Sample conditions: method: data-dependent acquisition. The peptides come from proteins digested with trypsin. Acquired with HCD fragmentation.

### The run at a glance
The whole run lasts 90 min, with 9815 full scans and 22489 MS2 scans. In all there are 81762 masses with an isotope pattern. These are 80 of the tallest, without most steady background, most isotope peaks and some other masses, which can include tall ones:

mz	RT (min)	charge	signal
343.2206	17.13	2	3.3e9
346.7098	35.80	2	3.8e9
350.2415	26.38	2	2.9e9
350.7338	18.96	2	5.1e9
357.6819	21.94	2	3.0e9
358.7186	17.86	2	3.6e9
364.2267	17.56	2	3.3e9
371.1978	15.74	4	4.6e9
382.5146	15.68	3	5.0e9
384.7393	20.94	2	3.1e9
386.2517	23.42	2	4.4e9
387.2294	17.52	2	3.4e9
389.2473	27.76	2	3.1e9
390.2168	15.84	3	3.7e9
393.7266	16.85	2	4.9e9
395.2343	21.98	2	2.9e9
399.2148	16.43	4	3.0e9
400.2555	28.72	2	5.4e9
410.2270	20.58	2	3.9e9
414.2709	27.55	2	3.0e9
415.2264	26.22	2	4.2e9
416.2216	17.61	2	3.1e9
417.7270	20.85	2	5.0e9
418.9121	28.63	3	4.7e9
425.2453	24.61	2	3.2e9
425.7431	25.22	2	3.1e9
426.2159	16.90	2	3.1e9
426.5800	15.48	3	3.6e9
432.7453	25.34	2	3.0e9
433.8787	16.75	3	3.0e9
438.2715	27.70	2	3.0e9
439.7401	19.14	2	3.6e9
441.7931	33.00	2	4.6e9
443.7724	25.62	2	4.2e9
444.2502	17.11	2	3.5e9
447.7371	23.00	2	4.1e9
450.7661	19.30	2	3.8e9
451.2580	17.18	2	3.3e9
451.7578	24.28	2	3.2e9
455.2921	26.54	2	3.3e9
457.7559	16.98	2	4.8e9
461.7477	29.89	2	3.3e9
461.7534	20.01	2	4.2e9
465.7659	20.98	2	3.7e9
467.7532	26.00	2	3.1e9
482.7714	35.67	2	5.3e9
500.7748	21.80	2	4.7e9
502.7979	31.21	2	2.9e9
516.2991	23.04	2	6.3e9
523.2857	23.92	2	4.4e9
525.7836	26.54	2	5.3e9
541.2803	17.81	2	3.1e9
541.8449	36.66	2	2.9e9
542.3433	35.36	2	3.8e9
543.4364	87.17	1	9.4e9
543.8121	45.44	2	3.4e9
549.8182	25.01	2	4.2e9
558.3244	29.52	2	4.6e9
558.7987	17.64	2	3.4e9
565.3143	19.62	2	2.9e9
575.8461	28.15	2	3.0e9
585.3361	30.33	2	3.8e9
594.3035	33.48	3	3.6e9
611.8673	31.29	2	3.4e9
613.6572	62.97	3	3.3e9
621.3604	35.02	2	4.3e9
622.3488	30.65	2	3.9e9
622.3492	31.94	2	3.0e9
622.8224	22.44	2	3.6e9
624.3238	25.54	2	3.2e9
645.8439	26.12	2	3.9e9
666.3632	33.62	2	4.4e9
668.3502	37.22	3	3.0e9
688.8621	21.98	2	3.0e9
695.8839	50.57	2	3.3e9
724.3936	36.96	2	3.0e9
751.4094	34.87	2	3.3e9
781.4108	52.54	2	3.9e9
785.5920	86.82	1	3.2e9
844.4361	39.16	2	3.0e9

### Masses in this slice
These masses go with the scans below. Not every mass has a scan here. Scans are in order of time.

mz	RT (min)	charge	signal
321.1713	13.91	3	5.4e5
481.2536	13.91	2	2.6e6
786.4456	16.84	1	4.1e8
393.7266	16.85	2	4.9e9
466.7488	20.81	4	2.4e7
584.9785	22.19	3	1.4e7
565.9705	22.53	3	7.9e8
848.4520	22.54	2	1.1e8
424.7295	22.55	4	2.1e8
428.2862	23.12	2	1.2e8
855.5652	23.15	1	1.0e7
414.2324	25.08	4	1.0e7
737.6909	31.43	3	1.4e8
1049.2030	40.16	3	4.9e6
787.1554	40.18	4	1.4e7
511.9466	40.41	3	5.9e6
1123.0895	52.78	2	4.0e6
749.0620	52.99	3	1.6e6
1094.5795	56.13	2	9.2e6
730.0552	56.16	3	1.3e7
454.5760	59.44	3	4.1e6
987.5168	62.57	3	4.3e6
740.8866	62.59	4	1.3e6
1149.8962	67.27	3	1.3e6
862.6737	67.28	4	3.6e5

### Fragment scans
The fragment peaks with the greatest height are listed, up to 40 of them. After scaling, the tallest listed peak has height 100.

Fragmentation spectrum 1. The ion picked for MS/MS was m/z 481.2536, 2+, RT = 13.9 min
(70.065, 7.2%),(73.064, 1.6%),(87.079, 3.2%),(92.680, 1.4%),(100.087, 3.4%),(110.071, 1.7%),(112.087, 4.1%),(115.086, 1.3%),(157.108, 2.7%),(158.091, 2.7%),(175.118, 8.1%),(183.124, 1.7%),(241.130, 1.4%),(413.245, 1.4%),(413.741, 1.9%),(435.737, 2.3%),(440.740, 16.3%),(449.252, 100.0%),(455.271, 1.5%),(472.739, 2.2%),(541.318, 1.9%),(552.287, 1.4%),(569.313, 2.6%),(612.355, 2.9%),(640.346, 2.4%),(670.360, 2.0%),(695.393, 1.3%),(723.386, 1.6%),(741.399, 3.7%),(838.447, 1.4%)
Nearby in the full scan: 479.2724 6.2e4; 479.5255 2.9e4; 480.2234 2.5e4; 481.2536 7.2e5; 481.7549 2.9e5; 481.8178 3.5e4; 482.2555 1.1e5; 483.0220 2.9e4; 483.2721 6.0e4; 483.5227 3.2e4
ID: RAVQNAM[Oxidation]R
Certainty: probable, 90%
Alternatives: n/a
Assigned peaks: p-CH4SO++ = 449.252, y1+ = 175.118, Imm-R-NH3 = 112.087, y7-CH4SO+ = 741.399, a6+ = 612.355, y1-H2O+ = 157.108, y1-NH3+ = 158.091, b5+ = 569.313, b6+ = 640.346, p-NH3++ = 472.739, y6-CH4SO+ = 670.360, a5+ = 541.318, b7-CH4SO+ = 723.386, b4+ = 455.271, b5-NH3+ = 552.287

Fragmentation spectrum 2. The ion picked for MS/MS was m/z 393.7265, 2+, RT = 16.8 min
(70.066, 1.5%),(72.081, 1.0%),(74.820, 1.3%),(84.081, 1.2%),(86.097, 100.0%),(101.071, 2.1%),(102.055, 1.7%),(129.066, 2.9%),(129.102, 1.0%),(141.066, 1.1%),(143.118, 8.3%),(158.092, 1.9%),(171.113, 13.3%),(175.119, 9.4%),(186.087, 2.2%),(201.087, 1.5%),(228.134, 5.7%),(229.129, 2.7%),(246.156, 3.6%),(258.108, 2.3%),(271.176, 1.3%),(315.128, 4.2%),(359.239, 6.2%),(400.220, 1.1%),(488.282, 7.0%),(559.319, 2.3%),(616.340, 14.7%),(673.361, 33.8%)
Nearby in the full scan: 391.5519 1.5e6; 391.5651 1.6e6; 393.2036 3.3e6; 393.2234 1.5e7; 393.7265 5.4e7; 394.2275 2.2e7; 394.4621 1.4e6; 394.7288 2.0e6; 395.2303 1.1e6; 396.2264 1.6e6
ID: LGGAEIAR
Certainty: confident, 99%
Alternatives: n/a
Assigned peaks: Imm-L/I = 86.097, y7+ = 673.361, y6+ = 616.340, b2+ = 171.113, y1+ = 175.119, a2+ = 143.118, y4+ = 488.282, y3+ = 359.239, b3+ = 228.134, internal-GGAE = 315.128, y2+ = 246.156, internal-GA = 129.066, y2-NH3+ = 229.129, internal-GAE = 258.108, y5+ = 559.319, internal-GGA = 186.087, internal-GA-CO = 101.071, y1-NH3+ = 158.092, Imm-E = 102.055, internal-AE = 201.087

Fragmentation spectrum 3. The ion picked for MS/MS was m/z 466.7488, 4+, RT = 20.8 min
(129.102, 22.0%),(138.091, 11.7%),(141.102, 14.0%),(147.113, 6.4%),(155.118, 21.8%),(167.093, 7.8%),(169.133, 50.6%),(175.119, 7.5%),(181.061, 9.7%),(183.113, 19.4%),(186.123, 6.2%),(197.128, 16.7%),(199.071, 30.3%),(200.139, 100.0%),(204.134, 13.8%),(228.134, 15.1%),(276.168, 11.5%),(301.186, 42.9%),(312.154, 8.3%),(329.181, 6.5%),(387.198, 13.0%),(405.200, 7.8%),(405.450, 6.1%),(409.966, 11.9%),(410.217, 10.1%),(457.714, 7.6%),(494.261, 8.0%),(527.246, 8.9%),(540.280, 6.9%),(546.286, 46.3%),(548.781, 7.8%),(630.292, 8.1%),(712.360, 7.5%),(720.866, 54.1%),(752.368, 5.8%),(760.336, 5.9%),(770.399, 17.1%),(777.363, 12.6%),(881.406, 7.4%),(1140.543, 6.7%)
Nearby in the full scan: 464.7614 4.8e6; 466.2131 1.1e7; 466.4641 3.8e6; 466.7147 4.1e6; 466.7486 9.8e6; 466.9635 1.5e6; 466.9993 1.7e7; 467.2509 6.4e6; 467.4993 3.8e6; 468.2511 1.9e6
ID: NIPVGSTVHNVEM[Carbamidomethyl]KPGK
Certainty: unlikely, 15%
Alternatives: NIPVGSTVH[Carbamidomethyl]NVEMKPGK [unlikely, 10%]; NIPVGSTVHNVEMK[Carbamidomethyl]PGK [unlikely, 10%]; NIPVGSTVHNVE[Carbamidomethyl]MKPGK [unlikely, 5%]; none of these [possible, 60%]
Assigned peaks for the leading candidate: a2+ = 200.139, y13++ = 720.866, internal-PV-CO = 169.133, y15+++ = 546.286, y3+ = 301.186, y1-H2O+ = 129.102, y14++ = 770.399, internal-PV = 197.128, b2+ = 228.134, y2+ = 204.134, y15++++ = 409.966, y15++++ 13C = 410.217, y9++ = 548.781, y1+ = 147.113, y2-H2O+ = 186.123

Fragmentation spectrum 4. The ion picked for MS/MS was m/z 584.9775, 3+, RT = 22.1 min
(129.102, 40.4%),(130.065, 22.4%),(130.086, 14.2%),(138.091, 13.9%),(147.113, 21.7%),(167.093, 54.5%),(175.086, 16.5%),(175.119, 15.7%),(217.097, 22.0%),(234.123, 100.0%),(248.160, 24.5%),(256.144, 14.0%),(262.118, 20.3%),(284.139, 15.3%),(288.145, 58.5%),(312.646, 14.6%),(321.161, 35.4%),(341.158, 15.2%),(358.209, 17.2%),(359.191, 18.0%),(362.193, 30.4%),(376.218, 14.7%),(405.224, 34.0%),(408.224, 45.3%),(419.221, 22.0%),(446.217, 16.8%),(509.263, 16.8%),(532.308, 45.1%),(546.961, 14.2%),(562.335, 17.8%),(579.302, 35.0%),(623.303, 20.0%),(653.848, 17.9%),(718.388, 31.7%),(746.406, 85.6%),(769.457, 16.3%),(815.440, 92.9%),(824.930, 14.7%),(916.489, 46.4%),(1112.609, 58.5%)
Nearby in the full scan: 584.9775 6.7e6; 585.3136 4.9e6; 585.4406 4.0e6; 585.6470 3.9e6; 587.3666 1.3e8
ID: NFGKH[Carbamidomethyl]PVTPWGVQTK
Certainty: probable, 85%
Alternatives: none of these [unlikely, 15%]
Assigned peaks: a2+ = 234.123, y7+ = 815.440, y13++ = 746.406, y10+ = 1112.609, y8+ = 916.489, y7++ = 408.224, y5+ = 532.308, y1-H2O+ = 129.102, b5++ = 321.161, p-NH3+++ = 579.302, y6+ = 718.388, y2+ = 248.160, b7++ = 419.221, y1+ = 147.113, b2+ = 262.118, b5-H2O+ = 623.303, y3-NH3+ = 359.191, y11++ = 653.848, y3-H2O+ = 358.209, b9-H2O++ = 509.263, internal-PW = 284.139, internal-PWG = 341.158, y3+ = 376.218, b5-NH3++ = 312.646, y14+++ = 546.961, y1-NH3+ = 130.086, internal-PW-CO = 256.144

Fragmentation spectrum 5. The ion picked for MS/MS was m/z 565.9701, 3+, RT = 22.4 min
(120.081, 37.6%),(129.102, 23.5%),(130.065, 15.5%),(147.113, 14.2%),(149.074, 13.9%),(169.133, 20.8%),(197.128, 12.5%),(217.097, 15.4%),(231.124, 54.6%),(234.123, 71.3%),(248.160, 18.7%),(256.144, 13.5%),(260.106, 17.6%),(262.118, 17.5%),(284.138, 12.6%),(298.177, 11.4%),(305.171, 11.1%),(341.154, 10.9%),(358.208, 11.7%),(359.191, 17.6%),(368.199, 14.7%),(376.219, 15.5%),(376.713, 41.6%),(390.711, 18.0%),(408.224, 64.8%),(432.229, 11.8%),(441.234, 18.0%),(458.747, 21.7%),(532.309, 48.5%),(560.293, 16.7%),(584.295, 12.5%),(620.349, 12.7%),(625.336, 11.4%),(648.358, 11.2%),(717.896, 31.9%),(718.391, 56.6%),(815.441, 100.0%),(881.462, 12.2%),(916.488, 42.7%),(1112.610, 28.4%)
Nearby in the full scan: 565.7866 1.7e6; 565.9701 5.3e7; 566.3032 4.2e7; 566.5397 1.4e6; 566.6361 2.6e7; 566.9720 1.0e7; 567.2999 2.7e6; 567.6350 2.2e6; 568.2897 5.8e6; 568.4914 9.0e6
Compared with scan 4, the neutral mass is about 57.02 Da lighter. Recurring here: that scan's y2+, y3+, y5+, y6+, y7+, y7++, y8+ and y10+. Moved by the same mass, divided by the ion's charge: that scan's b7++ to 390.711, y11++ to 625.336, y13++ to 717.896.
ID: NFGKHPVTPWGVQTK
Certainty: confident, 99%
Alternatives: n/a
Assigned peaks: y7+ = 815.441, a2+ = 234.123, y7++ = 408.224, y6+ = 718.391, y5+ = 532.309, y8+ = 916.488, Imm-F = 120.081, y13++ = 717.896, y10+ = 1112.610, y1-H2O+ = 129.102, y8++ = 458.747, internal-PV-CO = 169.133, y2+ = 248.160, b7++ = 390.711, b8++ = 441.234, y3-NH3+ = 359.191, b2+ = 262.118, p-NH3+++ = 560.293, y3+ = 376.219, y1+ = 147.113, b5-NH3++ = 284.138, b5+ = 584.295, internal-PV = 197.128, b8+ = 881.462, b8-H2O++ = 432.229, y3-H2O+ = 358.208, internal-PVT = 298.177, y11++ = 625.336

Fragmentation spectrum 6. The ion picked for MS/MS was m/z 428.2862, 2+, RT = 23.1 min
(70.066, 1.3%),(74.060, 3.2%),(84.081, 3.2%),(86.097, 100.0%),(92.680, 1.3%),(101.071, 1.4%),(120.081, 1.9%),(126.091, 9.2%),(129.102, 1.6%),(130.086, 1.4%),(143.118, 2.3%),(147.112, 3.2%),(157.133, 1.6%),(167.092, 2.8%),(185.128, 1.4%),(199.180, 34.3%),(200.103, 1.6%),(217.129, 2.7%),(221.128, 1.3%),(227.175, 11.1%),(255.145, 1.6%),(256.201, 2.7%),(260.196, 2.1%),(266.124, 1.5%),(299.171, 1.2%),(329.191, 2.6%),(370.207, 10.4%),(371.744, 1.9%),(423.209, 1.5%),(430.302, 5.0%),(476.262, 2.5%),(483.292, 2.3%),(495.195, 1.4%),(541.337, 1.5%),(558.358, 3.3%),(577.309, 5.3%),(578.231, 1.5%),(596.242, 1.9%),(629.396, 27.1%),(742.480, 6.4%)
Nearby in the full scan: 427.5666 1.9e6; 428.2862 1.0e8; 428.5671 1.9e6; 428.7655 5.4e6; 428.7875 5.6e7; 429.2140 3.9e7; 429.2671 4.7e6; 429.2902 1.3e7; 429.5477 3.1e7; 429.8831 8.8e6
ID: LLAQK[Acetyl]LK
Certainty: probable, 90%
Alternatives: n/a
Assigned peaks: Imm-L/I = 86.097, a2+ = 199.180, y5+ = 629.396, b2+ = 227.175, internal-AQK[Acetyl] = 370.207, Imm-K(ac)-NH3 = 126.091, y6+ = 742.480, y3+ = 430.302, y4+ = 558.358, y1+ = 147.112, Imm-K-NH3 = 84.081, internal-LAQK[Acetyl] = 483.292, Imm-K(ac) = 143.118, y2+ = 260.196, y6++ = 371.744, y1-H2O+ = 129.102, internal-AQ = 200.103, internal-LA-CO = 157.133, y4-NH3+ = 541.337, Imm-Q = 101.071, internal-LA = 185.128, y1-NH3+ = 130.086, internal-QK[Acetyl] = 299.171

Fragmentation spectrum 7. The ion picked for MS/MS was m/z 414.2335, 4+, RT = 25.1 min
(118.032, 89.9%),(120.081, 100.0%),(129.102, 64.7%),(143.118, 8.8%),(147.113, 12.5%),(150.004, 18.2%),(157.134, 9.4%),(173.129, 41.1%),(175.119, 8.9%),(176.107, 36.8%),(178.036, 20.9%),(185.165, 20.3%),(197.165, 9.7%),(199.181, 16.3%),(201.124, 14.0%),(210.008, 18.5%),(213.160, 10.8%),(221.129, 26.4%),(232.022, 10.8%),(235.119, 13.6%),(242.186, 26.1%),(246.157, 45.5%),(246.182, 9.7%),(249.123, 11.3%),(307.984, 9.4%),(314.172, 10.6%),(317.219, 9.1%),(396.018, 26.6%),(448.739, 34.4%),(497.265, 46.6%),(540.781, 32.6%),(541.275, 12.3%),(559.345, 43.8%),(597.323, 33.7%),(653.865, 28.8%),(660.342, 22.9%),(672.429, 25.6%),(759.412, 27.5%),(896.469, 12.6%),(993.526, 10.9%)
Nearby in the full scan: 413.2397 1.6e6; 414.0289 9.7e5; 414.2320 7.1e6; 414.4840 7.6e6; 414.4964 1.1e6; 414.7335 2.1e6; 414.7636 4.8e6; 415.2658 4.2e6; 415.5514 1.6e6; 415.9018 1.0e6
ID: FTVLISPHVNK[Carbamidomethyl]DAR
Certainty: possible, 45%
Alternatives: FTVLISPHVNKD[Carbamidomethyl]AR [unlikely, 25%]; none of these [unlikely, 30%]
Assigned peaks for the leading candidate: Imm-F = 120.081, y8++ = 497.265, y2+ = 246.157, internal-TV-CO = 173.129, y7++ = 448.739, y10++ = 597.323, y9++ = 540.781, y11++ = 653.865, y6+ = 759.412, a2+ = 221.129, y5+ = 660.342, internal-VL-CO = 185.165, internal-TV = 201.124, internal-PH = 235.119, y7+ = 896.469, b2+ = 249.123, y8+ = 993.526, internal-VL = 213.160, y1+ = 175.119

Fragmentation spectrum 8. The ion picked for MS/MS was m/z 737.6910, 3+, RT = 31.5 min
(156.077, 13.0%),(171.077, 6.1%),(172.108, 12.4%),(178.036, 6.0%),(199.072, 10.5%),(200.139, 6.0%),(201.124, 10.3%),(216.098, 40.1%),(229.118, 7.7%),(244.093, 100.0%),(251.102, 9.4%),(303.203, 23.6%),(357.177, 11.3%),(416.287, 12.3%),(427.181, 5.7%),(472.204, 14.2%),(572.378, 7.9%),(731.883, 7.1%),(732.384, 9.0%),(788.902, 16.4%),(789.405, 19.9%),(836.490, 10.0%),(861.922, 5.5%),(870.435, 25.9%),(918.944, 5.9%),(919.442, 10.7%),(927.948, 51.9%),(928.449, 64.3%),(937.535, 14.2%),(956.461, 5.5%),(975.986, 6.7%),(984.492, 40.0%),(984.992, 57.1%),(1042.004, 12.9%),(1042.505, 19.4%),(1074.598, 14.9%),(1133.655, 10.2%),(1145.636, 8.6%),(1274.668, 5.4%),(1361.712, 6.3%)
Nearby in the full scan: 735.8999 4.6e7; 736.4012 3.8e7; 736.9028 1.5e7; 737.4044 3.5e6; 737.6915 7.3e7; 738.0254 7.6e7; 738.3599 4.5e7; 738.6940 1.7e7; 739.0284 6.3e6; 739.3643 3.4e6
ID: [Carbamidomethyl]-ADIDYNTSEAHTTYGVIGVK
Certainty: possible, 40%
Alternatives: [Carbamidomethyl]-ADIDYNTSEAHTTYGVLGVK [possible, 40%]; none of these [unlikely, 20%]
Assigned peaks for the leading candidate: b2+ = 244.093, y17++ 13C = 928.449, y18++ 13C = 984.992, y17++ = 927.948, a2+ = 216.098, y18++ = 984.492, y16++ = 870.435, y3+ = 303.203, y15++ 13C = 789.405, y19++ 13C = 1042.505, y15++ = 788.902, y10+ = 1074.598, b4+ = 472.204, y9+ = 937.535, y19++ = 1042.004, y4+ = 416.287, b3+ = 357.177, y17-NH3++ = 919.442, internal-DI-CO = 201.124, y8+ = 836.490, y14++ 13C = 732.384, y11+ = 1145.636, y6+ = 572.378, internal-DI = 229.118, y14++ = 731.883, y13+ = 1361.712, y17-H2O++ = 918.944, y16-NH3++ = 861.922, y12+ = 1274.668

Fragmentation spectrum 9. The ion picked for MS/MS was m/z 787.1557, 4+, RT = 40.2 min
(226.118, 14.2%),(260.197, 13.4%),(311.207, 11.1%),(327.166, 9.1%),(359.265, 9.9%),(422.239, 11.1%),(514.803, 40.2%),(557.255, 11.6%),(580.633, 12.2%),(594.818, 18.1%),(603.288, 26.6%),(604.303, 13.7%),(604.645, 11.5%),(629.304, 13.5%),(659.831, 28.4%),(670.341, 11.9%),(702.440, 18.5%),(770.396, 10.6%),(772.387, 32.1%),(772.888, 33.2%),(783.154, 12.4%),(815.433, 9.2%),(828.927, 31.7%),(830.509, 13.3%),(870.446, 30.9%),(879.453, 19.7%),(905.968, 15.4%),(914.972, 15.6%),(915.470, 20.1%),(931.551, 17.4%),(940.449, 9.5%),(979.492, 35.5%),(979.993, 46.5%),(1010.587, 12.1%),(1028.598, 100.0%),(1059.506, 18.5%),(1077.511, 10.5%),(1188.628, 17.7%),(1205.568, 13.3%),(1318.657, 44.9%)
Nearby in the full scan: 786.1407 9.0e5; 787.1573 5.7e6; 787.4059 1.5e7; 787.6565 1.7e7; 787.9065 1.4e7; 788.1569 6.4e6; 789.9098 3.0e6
ID: SLGFSHPVDHQLPAGITAEC[Carbamidomethyl]PTQTEIVLK
Certainty: confident, 99%
Alternatives: n/a
Assigned peaks: y9+ = 1028.598, b19++ 13C = 979.993, b12+ = 1318.657, y9++ = 514.803, b19++ = 979.492, b15++ 13C = 772.888, b15++ = 772.387, b16++ = 828.927, b17-H2O++ = 870.446, b12++ = 659.831, b11++ = 603.288, b18++ 13C = 915.470, b17++ = 879.453, y6+ = 702.440, b20++ = 1059.506, y10++ = 594.818, y10+ = 1188.628, y8+ = 931.551, b18++ = 914.972, b18-H2O++ = 905.968, internal-PAG = 226.118, b6+ = 629.304, y2+ = 260.197, b11+ = 1205.568, y9-H2O+ = 1010.587, internal-PTQTEI = 670.341, internal-PTQTE = 557.255, b10+ = 1077.511, y3+ = 359.265, b9+ = 940.449, internal-PTQ = 327.166

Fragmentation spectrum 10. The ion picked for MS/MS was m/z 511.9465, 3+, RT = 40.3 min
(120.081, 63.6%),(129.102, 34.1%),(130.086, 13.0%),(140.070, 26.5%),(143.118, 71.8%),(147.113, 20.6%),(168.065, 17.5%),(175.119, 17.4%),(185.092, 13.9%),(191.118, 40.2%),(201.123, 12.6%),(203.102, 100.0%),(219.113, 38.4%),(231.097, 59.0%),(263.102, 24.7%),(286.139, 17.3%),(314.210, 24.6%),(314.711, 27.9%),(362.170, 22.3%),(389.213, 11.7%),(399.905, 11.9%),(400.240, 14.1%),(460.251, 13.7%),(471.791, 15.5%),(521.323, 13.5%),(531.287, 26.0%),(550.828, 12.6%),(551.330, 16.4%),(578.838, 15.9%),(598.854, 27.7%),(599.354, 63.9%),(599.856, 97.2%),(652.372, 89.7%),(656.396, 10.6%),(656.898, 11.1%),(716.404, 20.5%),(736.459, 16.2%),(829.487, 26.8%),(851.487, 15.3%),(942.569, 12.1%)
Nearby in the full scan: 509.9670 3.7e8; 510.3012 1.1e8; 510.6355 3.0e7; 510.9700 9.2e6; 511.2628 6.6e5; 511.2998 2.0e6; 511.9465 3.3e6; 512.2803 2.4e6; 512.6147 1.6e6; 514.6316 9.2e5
ID: TEFDVILK[Carbamidomethyl]AAGANK
Certainty: probable, 90%
Alternatives: n/a
Assigned peaks: a2+ = 203.102, y12++ = 652.372, Imm-F = 120.081, b2+ = 231.097, y1-H2O+ = 129.102, y8+ = 829.487, y6+ = 531.287, internal-FD = 263.102, internal-FDV = 362.170, y1+ = 147.113, y7+ = 716.404, y11++ = 578.838, y9++ = 471.791, y5+ = 460.251, y10++ = 521.323, y1-NH3+ = 130.086, y9+ = 942.569, y4+ = 389.213

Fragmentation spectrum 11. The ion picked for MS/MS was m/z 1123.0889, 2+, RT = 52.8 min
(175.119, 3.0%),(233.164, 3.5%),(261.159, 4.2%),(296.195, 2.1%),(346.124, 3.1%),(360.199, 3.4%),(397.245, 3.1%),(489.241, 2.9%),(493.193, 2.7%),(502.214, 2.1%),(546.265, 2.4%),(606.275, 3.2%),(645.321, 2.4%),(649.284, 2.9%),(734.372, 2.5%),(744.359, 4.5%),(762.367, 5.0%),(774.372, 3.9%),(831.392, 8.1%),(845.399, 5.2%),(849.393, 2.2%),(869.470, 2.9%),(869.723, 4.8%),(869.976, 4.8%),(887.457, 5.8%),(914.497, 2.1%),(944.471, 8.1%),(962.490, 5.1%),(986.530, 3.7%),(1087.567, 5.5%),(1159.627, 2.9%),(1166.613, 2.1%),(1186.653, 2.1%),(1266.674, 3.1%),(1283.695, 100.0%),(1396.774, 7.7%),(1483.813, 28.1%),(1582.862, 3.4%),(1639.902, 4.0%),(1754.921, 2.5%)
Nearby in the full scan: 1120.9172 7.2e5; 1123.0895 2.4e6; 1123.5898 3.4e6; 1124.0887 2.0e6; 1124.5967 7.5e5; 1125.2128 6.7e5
ID: IFTEDGVSIPVTVIEVE[Carbamidomethyl]ANR
Certainty: possible, 60%
Alternatives: IFTEDGVSIPVTVIE[Carbamidomethyl]VEANR [unlikely, 10%]; none of these [unlikely, 30%]
Assigned peaks for the leading candidate: y11+ = 1283.695, y13+ = 1483.813, b8-H2O+ = 831.392, b9-H2O+ = 944.471, y12+ = 1396.774, y7+ = 887.457, y9+ = 1087.567, b9+ = 962.490, b7+ = 762.367, b7-H2O+ = 744.359, b2+ = 261.159, y15+ = 1639.902, y6+ = 774.372, y8+ = 986.530, a2+ = 233.164, y14+ = 1582.862, y3+ = 360.199, b5+ = 606.275, internal-VSIP = 397.245, y11-NH3+ = 1266.674, internal-TED = 346.124, y1+ = 175.119, internal-FTED = 493.193, a7+ = 734.372, y16+ = 1754.921, y5+ = 645.321, y4+ = 546.265, b8+ = 849.393, y10+ = 1186.653

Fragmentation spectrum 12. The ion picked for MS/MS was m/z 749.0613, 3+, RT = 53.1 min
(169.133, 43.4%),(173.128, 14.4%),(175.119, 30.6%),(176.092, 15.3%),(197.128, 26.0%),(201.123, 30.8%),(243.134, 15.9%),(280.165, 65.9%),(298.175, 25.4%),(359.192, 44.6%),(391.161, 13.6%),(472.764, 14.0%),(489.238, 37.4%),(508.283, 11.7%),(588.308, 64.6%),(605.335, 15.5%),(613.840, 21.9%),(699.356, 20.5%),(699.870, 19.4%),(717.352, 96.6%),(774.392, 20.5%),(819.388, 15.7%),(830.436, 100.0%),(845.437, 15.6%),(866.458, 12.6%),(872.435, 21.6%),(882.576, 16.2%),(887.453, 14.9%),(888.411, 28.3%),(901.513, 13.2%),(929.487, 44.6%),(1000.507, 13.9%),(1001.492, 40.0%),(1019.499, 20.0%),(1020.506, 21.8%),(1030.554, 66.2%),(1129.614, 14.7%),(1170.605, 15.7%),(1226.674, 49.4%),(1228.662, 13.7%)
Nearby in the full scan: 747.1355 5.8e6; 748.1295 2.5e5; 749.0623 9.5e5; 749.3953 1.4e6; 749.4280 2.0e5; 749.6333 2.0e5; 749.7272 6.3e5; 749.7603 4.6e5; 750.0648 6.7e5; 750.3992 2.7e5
ID: [Carbamidomethyl]-IFTEDGVSIPVTVIEVEANR
Certainty: unlikely, 30%
Alternatives: IFTE[Carbamidomethyl]DGVSIPVTVIEVEANR [unlikely, 20%]; IFTED[Carbamidomethyl]GVSIPVTVIEVEANR [unlikely, 20%]; none of these [unlikely, 30%]
Assigned peaks for the leading candidate: y7+ = 830.436, y6+ = 717.352, y9+ = 1030.554, internal-SIP-H2O = 280.165, y5+ = 588.308, y11+ = 1226.674, internal-PV-CO = 169.133, b9-H2O+ = 1001.492, y4+ = 489.238, internal-SI = 201.123, y1+ = 175.119, b8-H2O+ = 888.411, internal-PV = 197.128, internal-SIP = 298.175, y11++ = 613.840, b9+ 13C = 1020.506, b9+ = 1019.499, internal-IE = 243.134, b7+ = 819.388, y11-NH3++ = 605.335, y10+ = 1129.614, internal-SI-CO = 173.128

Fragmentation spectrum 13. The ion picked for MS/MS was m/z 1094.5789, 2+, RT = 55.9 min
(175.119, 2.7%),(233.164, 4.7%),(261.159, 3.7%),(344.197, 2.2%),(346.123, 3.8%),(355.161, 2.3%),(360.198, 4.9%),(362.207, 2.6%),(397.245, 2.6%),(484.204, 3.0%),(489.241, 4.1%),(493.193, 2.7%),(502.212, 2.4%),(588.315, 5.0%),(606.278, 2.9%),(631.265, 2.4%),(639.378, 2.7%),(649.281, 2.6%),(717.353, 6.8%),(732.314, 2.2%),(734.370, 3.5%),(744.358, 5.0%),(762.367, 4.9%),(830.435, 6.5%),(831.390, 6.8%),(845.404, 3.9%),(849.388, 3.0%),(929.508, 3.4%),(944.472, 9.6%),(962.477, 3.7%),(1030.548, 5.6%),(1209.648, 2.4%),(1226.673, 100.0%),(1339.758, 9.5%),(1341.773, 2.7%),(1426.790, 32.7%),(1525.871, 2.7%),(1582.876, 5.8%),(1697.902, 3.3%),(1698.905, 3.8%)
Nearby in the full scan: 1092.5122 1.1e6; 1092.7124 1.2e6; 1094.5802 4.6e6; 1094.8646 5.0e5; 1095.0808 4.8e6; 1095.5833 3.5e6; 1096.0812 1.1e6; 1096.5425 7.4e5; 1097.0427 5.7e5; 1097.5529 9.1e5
ID: IFTEDGVSIPVTVIEVEANR
Certainty: confident, 99%
Alternatives: n/a
Assigned peaks: y11+ = 1226.673, y13+ = 1426.790, b9-H2O+ = 944.472, y12+ = 1339.758, b8-H2O+ = 831.390, y6+ = 717.353, y7+ = 830.435, y15+ = 1582.876, y9+ = 1030.548, y5+ = 588.315, b7-H2O+ = 744.358, y3+ = 360.198, b7+ = 762.367, a2+ = 233.164, y4+ = 489.241, y16+ 13C = 1698.905, internal-TED = 346.123, b2+ = 261.159, b9+ = 962.477, a7+ = 734.370, y8+ = 929.508, y16+ = 1697.902, b5+ = 606.278, internal-FTED = 493.193, y1+ = 175.119, y14+ = 1525.871, internal-VSIP = 397.245, b3+ = 362.207, y11-NH3+ = 1209.648, b3-H2O+ = 344.197

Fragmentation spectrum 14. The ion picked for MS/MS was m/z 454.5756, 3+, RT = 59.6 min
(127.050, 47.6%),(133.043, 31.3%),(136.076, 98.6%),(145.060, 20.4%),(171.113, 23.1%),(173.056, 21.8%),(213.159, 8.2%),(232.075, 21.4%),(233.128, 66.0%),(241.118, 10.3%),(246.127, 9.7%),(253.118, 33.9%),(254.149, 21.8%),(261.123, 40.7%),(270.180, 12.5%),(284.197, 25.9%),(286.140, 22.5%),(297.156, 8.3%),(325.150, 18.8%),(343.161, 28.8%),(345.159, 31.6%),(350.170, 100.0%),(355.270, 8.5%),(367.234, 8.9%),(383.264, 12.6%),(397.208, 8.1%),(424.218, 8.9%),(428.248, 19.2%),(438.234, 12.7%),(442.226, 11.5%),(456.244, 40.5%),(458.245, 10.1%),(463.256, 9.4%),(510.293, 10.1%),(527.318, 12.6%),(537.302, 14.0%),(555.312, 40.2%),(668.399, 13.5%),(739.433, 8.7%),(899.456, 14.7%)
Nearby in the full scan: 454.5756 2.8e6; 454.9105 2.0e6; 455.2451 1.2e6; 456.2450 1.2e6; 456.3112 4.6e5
ID: GDLGLVIAC[Carbamidomethyl]LPYA
Certainty: confident, 99%
Alternatives: n/a
Assigned peaks: y3+ = 350.170, Imm-Y = 136.076, internal-PY-CO = 233.128, internal-PY = 261.123, b5+ = 456.244, b6+ = 555.312, y2+ = 253.118, internal-IAC[Carbamidomethyl] = 345.159, Imm-C(cam) = 133.043, b4+ = 343.161, internal-LGL = 284.197, internal-LG = 171.113, b3+ = 286.140, b2+ = 173.056, internal-AC[Carbamidomethyl] = 232.075, a2+ = 145.060, a5+ = 428.248, b4-H2O+ = 325.150, b9+ = 899.456, b6-H2O+ = 537.302, b7+ = 668.399, b5-H2O+ = 438.234, a6+ = 527.318, internal-LGLV = 383.264, internal-GLV = 270.180, internal-IAC[Carbamidomethyl]L = 458.245, y4+ = 463.256, b8+ = 739.433, internal-LV = 213.159

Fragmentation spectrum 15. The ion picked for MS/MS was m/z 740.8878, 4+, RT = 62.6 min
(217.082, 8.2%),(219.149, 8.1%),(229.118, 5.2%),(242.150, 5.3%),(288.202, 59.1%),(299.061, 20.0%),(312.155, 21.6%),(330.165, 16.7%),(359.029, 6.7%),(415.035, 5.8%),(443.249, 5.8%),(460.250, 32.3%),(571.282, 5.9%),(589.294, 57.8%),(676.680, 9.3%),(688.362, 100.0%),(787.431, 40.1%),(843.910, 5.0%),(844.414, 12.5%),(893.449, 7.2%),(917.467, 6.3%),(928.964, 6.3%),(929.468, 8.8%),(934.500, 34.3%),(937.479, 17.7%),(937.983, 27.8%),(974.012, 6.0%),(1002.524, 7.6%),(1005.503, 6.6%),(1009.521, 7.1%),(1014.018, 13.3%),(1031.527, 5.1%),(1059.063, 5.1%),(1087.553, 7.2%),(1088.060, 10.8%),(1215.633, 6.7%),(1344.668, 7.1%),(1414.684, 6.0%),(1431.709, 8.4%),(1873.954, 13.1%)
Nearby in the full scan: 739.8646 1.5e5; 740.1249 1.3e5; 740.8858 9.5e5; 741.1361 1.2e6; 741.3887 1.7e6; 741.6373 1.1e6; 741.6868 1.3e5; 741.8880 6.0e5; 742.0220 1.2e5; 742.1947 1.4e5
ID: ISELSEGQIDTLRDEVAK[Acetyl]FVVEGDLR
Certainty: probable, 90%
Alternatives: n/a
Assigned peaks: y6+ = 688.362, y2+ = 288.202, y5+ = 589.294, y7+ = 787.431, y8+ = 934.500, y4+ = 460.250, b3-H2O+ = 312.155, b3+ = 330.165, b18++ = 1014.018, b19++ 13C = 1088.060, b25+++ = 929.468, internal-SE = 217.082, y17++ = 1002.524, b16++ = 893.449, b19++ = 1087.553, b18-NH3++ = 1005.503, b17++ = 928.964, y8-NH3+ = 917.467, y5-H2O+ = 571.282, b4+ = 443.249, internal-QI = 242.150, internal-ID = 229.118, y18++ = 1059.063, b15++ = 843.910

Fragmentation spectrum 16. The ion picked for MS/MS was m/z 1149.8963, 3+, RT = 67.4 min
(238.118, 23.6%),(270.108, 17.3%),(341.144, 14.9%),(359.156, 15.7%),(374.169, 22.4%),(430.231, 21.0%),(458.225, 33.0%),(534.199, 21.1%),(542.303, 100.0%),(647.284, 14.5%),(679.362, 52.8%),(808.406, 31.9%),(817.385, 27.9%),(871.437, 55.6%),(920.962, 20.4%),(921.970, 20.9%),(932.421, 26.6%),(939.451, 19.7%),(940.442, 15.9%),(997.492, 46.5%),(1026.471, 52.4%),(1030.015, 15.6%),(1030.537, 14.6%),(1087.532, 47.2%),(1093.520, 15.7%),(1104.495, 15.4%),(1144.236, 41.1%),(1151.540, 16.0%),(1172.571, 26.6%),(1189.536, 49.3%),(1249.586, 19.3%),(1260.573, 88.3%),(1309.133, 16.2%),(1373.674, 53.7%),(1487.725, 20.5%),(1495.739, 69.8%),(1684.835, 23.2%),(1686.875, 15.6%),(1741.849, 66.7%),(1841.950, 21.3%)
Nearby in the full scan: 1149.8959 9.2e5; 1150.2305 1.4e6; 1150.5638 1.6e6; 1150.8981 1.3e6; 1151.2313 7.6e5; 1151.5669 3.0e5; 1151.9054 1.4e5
ID: AVEGTPFEC[Carbamidomethyl]LK[Acetyl]DAFVGPTLIAYSMEHPGAAAR
Certainty: probable, 90%
Alternatives: n/a
Assigned peaks: y6+ = 542.303, y12+ = 1260.573, y27++ = 1495.739, y17+ = 1741.849, y17++ = 871.437, y13+ = 1373.674, y7+ = 679.362, y10+ = 1026.471, y11+ = 1189.536, y21++ = 1087.532, p-NH3+++ = 1144.236, b5+ = 458.225, y8+ = 808.406, internal-PFEC[Carbamidomethyl]LK[Acetyl] = 817.385, y22++ = 1172.571, y16+ = 1684.835, internal-PFE = 374.169, internal-PFEC[Carbamidomethyl] = 534.199, a5+ = 430.231, y18++ = 920.962, y9+ = 939.451, y24++ = 1309.133, y20++ = 1030.015, b10+ = 1104.495, internal-PFEC[Carbamidomethyl]L = 647.284

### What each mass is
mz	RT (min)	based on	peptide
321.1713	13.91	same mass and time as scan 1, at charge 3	RAVQNAM[Oxidation]R
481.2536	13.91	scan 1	RAVQNAM[Oxidation]R
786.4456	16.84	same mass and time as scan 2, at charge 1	LGGAEIAR
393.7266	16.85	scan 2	LGGAEIAR
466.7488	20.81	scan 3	NIPVGSTVHNVEM[Carbamidomethyl]KPGK (only a guess)
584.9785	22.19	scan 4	NFGKH[Carbamidomethyl]PVTPWGVQTK
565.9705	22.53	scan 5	NFGKHPVTPWGVQTK
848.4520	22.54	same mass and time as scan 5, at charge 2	NFGKHPVTPWGVQTK
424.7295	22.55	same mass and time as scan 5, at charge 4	NFGKHPVTPWGVQTK
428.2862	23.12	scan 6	LLAQK[Acetyl]LK
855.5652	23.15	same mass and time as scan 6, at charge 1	LLAQK[Acetyl]LK
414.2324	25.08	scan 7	FTVLISPHVNK[Carbamidomethyl]DAR (only a guess)
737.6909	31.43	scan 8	[Carbamidomethyl]-ADIDYNTSEAHTTYGVIGVK (I or L uncertain)
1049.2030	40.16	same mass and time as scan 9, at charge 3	SLGFSHPVDHQLPAGITAEC[Carbamidomethyl]PTQTEIVLK
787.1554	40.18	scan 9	SLGFSHPVDHQLPAGITAEC[Carbamidomethyl]PTQTEIVLK
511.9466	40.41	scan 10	TEFDVILK[Carbamidomethyl]AAGANK
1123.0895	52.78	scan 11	IFTEDGVSIPVTVIEVE[Carbamidomethyl]ANR (uncertain)
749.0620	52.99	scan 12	[Carbamidomethyl]-IFTEDGVSIPVTVIEVEANR (only a guess)
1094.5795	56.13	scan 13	IFTEDGVSIPVTVIEVEANR
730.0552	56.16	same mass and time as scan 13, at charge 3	IFTEDGVSIPVTVIEVEANR
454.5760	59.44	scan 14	GDLGLVIAC[Carbamidomethyl]LPYA
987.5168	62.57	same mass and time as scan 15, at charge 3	ISELSEGQIDTLRDEVAK[Acetyl]FVVEGDLR
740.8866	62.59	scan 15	ISELSEGQIDTLRDEVAK[Acetyl]FVVEGDLR
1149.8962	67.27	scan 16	AVEGTPFEC[Carbamidomethyl]LK[Acetyl]DAFVGPTLIAYSMEHPGAAAR
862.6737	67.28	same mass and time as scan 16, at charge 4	AVEGTPFEC[Carbamidomethyl]LK[Acetyl]DAFVGPTLIAYSMEHPGAAAR